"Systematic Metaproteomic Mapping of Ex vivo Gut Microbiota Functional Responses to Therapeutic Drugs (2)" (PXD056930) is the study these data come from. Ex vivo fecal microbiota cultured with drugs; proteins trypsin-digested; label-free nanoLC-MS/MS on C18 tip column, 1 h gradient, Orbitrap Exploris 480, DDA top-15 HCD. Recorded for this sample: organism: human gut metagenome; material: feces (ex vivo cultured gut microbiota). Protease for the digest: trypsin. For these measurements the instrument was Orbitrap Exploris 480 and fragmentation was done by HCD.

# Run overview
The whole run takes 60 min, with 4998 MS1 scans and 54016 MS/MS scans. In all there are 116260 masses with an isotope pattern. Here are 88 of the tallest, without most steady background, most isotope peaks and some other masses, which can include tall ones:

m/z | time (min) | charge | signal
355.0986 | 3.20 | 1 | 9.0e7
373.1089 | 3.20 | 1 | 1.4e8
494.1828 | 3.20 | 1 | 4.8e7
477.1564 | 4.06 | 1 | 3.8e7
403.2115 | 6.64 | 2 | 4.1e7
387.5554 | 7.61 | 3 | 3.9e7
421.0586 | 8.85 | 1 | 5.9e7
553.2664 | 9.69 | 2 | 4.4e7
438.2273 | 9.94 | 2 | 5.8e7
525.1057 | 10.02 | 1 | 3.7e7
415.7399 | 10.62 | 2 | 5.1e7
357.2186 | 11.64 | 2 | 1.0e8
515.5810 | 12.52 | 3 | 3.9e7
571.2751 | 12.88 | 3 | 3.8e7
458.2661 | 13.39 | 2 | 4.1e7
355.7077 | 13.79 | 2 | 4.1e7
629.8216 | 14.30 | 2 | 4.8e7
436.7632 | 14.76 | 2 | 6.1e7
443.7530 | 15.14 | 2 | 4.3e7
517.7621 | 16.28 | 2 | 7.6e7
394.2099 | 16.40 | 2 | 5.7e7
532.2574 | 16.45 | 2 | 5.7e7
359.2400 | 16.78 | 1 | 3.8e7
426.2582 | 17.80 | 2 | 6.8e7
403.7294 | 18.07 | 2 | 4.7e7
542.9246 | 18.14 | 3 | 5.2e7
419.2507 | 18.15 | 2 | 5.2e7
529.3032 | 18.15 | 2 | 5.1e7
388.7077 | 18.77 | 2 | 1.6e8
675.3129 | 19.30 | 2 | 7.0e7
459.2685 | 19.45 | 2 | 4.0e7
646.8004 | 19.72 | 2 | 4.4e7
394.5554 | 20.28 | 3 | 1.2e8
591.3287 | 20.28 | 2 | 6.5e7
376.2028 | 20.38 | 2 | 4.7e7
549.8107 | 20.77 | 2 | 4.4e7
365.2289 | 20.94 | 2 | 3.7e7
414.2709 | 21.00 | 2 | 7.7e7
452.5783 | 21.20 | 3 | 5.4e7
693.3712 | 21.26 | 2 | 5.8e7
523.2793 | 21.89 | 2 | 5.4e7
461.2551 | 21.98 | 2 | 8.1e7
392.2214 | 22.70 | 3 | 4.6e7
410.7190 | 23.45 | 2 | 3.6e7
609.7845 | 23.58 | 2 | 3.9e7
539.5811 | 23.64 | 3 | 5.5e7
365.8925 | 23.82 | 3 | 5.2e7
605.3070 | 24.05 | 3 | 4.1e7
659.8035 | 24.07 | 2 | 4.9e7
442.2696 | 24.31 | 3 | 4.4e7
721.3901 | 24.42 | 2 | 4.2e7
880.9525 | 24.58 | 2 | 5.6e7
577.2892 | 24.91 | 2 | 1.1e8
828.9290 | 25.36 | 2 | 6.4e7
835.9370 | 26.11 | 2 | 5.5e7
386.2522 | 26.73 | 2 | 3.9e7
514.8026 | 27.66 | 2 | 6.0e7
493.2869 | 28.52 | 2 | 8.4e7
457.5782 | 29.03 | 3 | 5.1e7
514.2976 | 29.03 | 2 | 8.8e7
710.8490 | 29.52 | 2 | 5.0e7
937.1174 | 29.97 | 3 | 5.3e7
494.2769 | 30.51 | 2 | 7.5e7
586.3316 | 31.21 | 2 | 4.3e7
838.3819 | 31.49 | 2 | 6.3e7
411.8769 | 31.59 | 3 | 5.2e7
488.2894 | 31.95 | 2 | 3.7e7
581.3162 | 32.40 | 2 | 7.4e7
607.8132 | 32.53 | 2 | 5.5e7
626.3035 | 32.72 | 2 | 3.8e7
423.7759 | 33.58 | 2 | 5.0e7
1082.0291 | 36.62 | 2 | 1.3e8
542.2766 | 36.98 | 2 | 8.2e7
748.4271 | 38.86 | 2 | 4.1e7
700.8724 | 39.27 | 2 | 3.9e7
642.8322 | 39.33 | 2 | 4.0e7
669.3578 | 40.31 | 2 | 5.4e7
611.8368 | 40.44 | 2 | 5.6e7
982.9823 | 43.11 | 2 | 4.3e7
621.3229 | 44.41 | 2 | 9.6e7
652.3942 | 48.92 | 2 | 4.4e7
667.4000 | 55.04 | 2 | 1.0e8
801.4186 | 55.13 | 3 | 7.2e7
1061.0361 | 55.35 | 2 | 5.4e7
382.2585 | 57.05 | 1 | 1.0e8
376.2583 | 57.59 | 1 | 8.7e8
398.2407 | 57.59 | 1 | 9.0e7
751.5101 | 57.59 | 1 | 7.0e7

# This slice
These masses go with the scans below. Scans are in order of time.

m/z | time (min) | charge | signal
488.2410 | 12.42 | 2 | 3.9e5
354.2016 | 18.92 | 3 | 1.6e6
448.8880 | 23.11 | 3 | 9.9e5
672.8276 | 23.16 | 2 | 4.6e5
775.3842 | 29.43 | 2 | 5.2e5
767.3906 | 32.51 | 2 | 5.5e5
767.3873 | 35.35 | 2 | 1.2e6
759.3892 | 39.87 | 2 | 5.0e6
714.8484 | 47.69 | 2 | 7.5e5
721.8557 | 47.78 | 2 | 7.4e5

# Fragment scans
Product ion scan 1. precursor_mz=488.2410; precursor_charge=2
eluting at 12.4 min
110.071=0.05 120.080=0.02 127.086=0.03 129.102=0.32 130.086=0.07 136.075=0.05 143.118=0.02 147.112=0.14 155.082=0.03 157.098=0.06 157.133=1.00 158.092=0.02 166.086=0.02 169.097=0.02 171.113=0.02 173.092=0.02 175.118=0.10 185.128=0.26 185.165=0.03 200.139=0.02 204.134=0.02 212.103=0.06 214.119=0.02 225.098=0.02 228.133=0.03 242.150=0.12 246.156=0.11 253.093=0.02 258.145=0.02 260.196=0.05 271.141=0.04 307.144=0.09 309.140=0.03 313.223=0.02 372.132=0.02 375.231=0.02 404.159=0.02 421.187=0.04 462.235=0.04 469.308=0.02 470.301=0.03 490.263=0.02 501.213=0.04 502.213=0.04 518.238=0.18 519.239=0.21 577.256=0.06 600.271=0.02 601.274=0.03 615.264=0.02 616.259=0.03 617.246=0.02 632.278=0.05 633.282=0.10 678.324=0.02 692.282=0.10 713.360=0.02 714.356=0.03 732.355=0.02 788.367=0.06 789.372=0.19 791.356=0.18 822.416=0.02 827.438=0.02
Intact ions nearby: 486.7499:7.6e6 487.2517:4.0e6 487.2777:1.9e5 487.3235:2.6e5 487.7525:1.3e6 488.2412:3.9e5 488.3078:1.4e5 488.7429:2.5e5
Rank 1: AIVDDTDAR
Confidence in the match: 90%
Labelled peaks:
157.133	a2
158.092	y1-NH3
175.118	y1
185.128	b2
246.156	y2
462.235	y4
577.256	y5
692.282	y6
791.356	y7
Further peaks fit a co-eluting peptide: AIGVNPNC[Carbamidomethyl]K (2+), giving y1 147.112, b3 242.150, y2 307.144, y3 421.187, y4 518.238, y5 632.278, y7 788.367

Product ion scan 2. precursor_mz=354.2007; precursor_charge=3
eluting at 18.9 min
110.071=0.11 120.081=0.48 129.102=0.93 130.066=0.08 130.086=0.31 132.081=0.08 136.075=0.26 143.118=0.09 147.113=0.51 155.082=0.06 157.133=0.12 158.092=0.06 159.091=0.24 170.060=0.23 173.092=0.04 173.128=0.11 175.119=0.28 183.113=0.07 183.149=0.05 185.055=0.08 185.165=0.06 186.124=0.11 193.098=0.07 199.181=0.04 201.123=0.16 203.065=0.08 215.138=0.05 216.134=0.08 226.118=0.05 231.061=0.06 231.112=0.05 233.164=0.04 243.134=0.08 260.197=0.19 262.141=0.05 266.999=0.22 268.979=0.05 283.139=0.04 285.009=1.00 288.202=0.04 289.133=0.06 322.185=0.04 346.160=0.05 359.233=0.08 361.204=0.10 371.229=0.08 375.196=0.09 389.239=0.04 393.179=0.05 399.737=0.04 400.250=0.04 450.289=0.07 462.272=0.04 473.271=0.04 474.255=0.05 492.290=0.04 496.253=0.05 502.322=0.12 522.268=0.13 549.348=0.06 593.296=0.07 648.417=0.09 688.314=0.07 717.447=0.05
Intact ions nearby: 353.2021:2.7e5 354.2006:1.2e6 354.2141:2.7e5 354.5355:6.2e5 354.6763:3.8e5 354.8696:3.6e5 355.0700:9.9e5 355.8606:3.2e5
Rank 1: LDDSKIEIK
Confidence in the match: 98%
Labelled peaks:
129.102	y1-H2O
130.086	y1-NH3
147.113	y1
201.123	a2
260.197	y2
359.233	y6++
371.229	y3-H2O
389.239	y3
474.255	y8++
502.322	y4
717.447	y6

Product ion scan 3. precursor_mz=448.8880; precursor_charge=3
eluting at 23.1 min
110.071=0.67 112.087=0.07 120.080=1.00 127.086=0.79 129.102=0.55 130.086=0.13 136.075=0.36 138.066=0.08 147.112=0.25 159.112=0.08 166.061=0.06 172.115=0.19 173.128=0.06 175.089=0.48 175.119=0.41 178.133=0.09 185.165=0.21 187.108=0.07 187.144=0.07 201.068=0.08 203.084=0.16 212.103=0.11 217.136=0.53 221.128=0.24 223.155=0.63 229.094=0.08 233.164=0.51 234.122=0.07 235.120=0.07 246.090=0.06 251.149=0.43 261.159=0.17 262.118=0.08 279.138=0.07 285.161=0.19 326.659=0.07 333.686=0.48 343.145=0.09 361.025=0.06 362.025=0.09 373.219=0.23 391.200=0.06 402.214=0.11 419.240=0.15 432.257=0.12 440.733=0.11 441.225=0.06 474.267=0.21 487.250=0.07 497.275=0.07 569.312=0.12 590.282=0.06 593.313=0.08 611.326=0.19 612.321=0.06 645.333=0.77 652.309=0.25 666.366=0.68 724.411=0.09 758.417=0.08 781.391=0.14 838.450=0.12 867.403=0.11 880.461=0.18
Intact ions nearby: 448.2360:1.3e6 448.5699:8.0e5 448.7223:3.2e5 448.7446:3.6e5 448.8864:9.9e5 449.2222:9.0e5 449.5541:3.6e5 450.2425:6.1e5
Rank 1: MNNFNLHTPTR
Confidence in the match: 99%
Labelled peaks:
110.071	immonium H
112.087	immonium R-NH3
120.080	immonium F
175.119	y1
246.090	b2
373.219	y3
474.267	y4
593.313	y5-H2O
611.326	y5
724.411	y6
838.450	y7
Further peaks fit a co-eluting peptide: AMFIVDPHKER (3+), giving b2 203.084, y3 432.257, y4 569.312, y5 666.366, y6 781.391, y7 880.461

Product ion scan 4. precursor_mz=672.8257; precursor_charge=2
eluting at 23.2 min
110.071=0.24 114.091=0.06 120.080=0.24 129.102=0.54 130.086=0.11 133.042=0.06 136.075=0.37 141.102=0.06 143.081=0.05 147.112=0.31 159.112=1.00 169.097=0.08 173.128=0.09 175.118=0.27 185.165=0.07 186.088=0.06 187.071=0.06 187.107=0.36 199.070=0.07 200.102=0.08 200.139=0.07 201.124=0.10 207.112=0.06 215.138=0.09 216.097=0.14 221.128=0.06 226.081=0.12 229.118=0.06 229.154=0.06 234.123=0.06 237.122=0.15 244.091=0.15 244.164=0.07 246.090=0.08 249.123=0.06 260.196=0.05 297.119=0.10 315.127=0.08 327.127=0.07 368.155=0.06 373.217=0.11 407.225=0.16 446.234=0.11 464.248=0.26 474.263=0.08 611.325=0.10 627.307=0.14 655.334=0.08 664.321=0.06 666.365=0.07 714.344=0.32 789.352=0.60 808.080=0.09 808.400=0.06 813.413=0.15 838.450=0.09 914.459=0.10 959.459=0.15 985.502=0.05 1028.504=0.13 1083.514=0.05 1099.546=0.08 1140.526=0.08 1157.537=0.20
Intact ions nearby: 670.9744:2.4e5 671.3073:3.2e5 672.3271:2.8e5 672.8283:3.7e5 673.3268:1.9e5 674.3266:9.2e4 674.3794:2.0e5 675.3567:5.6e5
The same neutral mass as scan 3, at another charge and at about the same time. Recurring here: scan 3's b2, y1, y3, y4, y5 and y7.
Rank 1: MNNFNLHTPTR
Confidence in the match: 99%
Labelled peaks:
110.071	immonium H
120.080	immonium F
175.118	y1
246.090	b2
373.217	y3
474.263	y4
611.325	y5
664.321	precursor-NH3++
838.450	y7
985.502	y8
1099.546	y9

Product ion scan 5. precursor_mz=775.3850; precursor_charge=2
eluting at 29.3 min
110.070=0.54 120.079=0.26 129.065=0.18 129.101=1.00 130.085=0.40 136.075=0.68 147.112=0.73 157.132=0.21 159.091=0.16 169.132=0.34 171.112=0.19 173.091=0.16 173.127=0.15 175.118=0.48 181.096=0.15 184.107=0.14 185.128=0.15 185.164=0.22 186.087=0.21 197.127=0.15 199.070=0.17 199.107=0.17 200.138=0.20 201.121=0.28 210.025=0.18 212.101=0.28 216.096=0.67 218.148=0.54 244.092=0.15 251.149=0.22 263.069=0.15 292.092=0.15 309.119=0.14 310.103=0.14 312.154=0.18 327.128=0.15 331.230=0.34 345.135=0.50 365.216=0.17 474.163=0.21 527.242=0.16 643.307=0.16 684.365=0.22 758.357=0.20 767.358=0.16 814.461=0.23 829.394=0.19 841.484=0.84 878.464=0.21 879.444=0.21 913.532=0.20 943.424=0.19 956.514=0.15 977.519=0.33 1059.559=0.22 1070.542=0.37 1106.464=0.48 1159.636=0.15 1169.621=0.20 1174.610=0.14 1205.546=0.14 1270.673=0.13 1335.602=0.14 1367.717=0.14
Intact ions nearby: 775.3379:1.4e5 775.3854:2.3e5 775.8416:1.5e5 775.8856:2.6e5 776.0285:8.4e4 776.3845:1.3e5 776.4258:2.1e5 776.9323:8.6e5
Rank 1: NPDM[Oxidation]VVM[Oxidation]DTAIIAK
Confidence in the match: 99%
Labelled peaks:
129.101	y1-H2O
130.085	y1-NH3
147.112	y1
184.107	a2
200.138	y2-H2O
201.121	y2-NH3
212.101	b2
218.148	y2
309.119	b3-H2O
310.103	b3-NH3
327.128	b3
331.230	y3
474.163	b4
814.461	y8-CH4SO
878.464	y8
913.532	y9-CH4SO
977.519	y9
1059.559	y10-NH3
1106.464	b10
1159.636	y11-CH4SO

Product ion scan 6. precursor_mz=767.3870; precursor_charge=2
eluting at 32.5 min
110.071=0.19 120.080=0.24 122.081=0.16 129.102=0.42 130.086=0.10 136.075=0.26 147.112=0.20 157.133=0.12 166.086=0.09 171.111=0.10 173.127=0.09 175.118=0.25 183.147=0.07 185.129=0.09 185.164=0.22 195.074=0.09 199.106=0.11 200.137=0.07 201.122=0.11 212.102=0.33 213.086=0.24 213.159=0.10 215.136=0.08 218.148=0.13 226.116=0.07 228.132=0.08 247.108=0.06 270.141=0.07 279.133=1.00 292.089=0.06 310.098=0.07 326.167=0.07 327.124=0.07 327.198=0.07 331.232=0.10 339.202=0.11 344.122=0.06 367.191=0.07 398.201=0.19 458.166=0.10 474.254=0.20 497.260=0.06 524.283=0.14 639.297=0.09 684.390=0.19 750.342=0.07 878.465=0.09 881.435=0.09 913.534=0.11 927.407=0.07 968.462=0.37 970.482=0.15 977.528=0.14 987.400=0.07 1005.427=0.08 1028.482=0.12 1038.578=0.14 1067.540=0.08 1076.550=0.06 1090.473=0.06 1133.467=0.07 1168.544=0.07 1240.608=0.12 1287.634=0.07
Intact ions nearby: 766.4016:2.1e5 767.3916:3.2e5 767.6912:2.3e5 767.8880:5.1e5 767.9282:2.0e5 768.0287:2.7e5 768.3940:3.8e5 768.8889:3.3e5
Relative to scan 5, this peptide measures about 16.00 Da lighter. The peaks in common include that scan's b2, b3, y1, y2, y3, y8 and y9. Moved by the same mass: that scan's b4 to 458.166.
Rank 1: NPDMVVM[Oxidation]DTAIIAK
Confidence in the match: 99%
Labelled peaks:
129.102	y1-H2O
130.086	y1-NH3
147.112	y1
195.074	b2-NH3
200.137	y2-H2O
201.122	y2-NH3
212.102	b2
218.148	y2
310.098	b3-NH3
327.124	b3
331.232	y3
458.166	b4
878.465	y8
913.534	y9-CH4SO
977.528	y9
Further peaks fit a co-eluting peptide: FASTHTDSSAQTVSLEDYVSR (3+), giving y1 175.118, y4 524.283, y7 881.435, y8 968.462, b10 1005.427

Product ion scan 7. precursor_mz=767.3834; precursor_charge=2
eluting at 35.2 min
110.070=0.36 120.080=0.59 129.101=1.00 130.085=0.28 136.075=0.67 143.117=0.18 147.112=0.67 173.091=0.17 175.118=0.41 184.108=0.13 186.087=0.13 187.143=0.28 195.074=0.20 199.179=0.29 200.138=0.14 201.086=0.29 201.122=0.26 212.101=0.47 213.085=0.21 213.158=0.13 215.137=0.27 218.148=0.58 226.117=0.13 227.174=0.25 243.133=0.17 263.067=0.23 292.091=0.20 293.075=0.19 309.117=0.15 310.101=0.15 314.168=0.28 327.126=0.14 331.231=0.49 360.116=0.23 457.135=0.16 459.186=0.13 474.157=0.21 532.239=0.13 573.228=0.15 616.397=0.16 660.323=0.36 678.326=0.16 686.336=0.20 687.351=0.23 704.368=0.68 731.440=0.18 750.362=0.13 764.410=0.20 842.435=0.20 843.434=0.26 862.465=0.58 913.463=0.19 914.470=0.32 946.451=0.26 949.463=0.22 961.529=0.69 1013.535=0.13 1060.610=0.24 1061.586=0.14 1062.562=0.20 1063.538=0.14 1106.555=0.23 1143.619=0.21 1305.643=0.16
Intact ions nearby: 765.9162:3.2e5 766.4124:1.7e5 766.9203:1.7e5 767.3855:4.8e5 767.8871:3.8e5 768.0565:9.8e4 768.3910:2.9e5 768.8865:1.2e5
The same precursor as scan 6, but 3 min later. A modification may sit on another residue here, which would move the fragments between the two sites. Shared peaks include that scan's b2, b3, y1, y2 and y3.
Rank 1: NPDM[Oxidation]VVMDTAIIAK
Confidence in the match: 99%
Labelled peaks:
129.101	y1-H2O
130.085	y1-NH3
147.112	y1
184.108	a2
195.074	b2-NH3
200.138	y2-H2O
201.122	y2-NH3
212.101	b2
218.148	y2
309.117	b3-H2O
310.101	b3-NH3
327.126	b3
331.231	y3
457.135	b4-NH3
459.186	int PDM[Oxidation]V
474.157	b4
573.228	b5
616.397	y6
862.465	y8
961.529	y9

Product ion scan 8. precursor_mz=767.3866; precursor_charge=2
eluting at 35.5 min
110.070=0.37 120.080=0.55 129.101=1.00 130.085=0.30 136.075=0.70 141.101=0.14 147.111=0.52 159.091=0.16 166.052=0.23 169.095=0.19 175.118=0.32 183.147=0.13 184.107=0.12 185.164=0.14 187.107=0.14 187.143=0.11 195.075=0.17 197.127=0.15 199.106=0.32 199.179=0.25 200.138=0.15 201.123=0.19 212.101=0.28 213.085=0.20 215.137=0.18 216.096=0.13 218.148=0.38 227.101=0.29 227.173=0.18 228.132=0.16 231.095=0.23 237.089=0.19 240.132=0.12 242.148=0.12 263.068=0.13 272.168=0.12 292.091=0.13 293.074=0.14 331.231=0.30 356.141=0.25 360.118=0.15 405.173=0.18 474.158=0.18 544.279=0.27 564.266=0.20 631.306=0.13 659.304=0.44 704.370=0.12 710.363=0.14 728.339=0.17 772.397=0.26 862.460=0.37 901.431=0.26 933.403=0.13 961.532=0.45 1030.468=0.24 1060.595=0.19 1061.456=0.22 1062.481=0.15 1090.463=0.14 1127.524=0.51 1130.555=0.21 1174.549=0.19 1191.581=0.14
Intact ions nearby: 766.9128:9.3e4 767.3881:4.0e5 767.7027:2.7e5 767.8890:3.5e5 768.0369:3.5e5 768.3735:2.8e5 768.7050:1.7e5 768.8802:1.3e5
The same precursor as scan 6, but 3 min later. A modification may sit on another residue here, which would move the fragments between the two sites. Shared peaks include scan 6's b2, y1, y2 and y3.
Rank 1: NPDM[Oxidation]VVMDTAIIAK
Confidence in the match: 99%
Labelled peaks:
129.101	y1-H2O
130.085	y1-NH3
147.111	y1
184.107	a2
195.075	b2-NH3
200.138	y2-H2O
201.123	y2-NH3
212.101	b2
218.148	y2
331.231	y3
360.118	int PDM[Oxidation]
474.158	b4
710.363	y13++
862.460	y8
961.532	y9
1060.595	y10
Further peaks fit a co-eluting peptide: KLPDYAEDELPEEIDSANPR (3+), giving y1 175.118, y2 272.168, y5 544.279, y6 659.304, y8 901.431, y9 1030.468, y10 1127.524, b10 1174.549

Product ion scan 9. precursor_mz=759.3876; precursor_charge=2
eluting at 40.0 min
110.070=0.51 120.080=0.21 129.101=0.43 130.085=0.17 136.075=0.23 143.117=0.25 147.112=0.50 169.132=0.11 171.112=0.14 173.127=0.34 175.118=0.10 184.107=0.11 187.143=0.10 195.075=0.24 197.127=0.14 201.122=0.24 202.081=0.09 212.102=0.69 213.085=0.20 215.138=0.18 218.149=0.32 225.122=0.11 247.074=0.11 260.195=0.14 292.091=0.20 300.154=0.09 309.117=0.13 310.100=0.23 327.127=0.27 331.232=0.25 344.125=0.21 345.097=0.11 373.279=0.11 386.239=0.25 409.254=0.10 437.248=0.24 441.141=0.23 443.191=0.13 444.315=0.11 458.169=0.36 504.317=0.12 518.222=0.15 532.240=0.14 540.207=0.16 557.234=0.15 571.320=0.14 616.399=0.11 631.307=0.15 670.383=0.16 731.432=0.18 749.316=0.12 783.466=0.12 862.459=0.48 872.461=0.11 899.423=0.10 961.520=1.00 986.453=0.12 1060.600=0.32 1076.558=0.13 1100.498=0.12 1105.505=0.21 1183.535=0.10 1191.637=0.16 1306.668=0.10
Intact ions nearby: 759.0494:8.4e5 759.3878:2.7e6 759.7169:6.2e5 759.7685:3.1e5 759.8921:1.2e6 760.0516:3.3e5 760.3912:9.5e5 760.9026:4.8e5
Relative to scan 7, the neutral mass is about 15.99 Da lighter. Shared peaks include that scan's b2, b3, y1, y2, y3, y6 and y8. Moved by the same mass: that scan's b4 to 458.169, b5 to 557.234.
Rank 1: NPDMVVMDTAIIAK
Confidence in the match: 99%
Labelled peaks:
129.101	y1-H2O
130.085	y1-NH3
147.112	y1
184.107	a2
195.075	b2-NH3
201.122	y2-NH3
212.102	b2
213.085	int PD
218.149	y2
247.074	int DM
309.117	b3-H2O
310.100	b3-NH3
327.127	b3
331.232	y3
344.125	int PDM
441.141	b4-NH3
443.191	int PDMV
444.315	y4
458.169	b4
540.207	b5-NH3
557.234	b5
616.399	y6
731.432	y7
862.459	y8
1060.600	y10
1191.637	y11
1306.668	y12

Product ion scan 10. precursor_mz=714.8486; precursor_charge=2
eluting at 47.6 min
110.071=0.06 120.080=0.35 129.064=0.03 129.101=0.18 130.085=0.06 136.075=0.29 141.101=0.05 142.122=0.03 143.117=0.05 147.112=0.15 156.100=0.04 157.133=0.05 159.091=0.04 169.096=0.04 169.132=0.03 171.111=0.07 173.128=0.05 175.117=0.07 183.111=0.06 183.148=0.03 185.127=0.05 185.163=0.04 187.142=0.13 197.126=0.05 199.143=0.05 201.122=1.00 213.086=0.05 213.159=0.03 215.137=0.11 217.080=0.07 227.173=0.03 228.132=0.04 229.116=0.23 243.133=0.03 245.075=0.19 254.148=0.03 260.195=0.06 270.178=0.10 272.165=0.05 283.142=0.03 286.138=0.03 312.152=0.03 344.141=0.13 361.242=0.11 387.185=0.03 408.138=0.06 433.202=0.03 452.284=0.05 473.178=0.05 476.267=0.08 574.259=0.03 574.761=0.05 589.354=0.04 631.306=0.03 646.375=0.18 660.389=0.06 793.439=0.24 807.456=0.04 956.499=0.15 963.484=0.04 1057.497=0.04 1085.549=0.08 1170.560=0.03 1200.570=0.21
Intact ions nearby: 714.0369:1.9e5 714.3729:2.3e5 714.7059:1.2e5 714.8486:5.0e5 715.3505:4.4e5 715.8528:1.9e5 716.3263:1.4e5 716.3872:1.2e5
Rank 1: DIDEYFGLDTLK
Confidence in the match: 99%
Labelled peaks:
120.080	immonium F
129.101	y1-H2O
130.085	y1-NH3
136.075	immonium Y
143.117	int GL-CO
147.112	y1
171.111	int GL
187.142	int TL-CO
197.126	int TL-H2O
201.122	a2
215.137	int TL
217.080	int DT
229.116	b2
245.075	int DE
260.195	y2
286.138	int GLD
344.141	b3
361.242	y3
387.185	int GLDT
408.138	int DEY
433.202	int FGLD
473.178	b4
476.267	y4
589.354	y5
646.375	y6
793.439	y7
956.499	y8
1085.549	y9
1200.570	y10

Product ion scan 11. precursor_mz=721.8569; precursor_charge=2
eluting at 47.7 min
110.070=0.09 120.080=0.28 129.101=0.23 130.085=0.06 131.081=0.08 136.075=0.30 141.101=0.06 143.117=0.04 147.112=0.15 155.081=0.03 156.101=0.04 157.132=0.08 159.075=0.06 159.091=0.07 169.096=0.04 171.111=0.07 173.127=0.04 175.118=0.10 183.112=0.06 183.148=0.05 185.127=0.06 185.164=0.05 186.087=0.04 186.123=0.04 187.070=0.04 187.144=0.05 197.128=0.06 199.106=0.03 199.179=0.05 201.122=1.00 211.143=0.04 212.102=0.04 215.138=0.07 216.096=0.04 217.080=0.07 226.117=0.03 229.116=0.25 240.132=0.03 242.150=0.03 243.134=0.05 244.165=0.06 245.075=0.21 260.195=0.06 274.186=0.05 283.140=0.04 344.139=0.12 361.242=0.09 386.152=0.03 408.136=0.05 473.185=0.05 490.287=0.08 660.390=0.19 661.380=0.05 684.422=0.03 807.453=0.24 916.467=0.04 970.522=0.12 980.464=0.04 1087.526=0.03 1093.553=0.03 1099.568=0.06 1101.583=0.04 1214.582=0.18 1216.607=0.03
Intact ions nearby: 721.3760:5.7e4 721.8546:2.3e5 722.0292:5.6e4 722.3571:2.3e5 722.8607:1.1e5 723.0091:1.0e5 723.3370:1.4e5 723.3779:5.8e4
Rank 1: unknown

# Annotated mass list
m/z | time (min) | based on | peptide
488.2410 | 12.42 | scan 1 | AIVDDTDAR
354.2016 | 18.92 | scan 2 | LDDSKIEIK
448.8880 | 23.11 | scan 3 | MNNFNLHTPTR
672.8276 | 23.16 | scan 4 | MNNFNLHTPTR
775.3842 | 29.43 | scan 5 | NPDM[Oxidation]VVM[Oxidation]DTAIIAK
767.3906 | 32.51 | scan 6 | NPDMVVM[Oxidation]DTAIIAK
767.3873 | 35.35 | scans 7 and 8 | NPDM[Oxidation]VVMDTAIIAK
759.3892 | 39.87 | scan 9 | NPDMVVMDTAIIAK
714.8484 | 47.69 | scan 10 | DIDEYFGLDTLK
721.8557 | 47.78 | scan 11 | unknown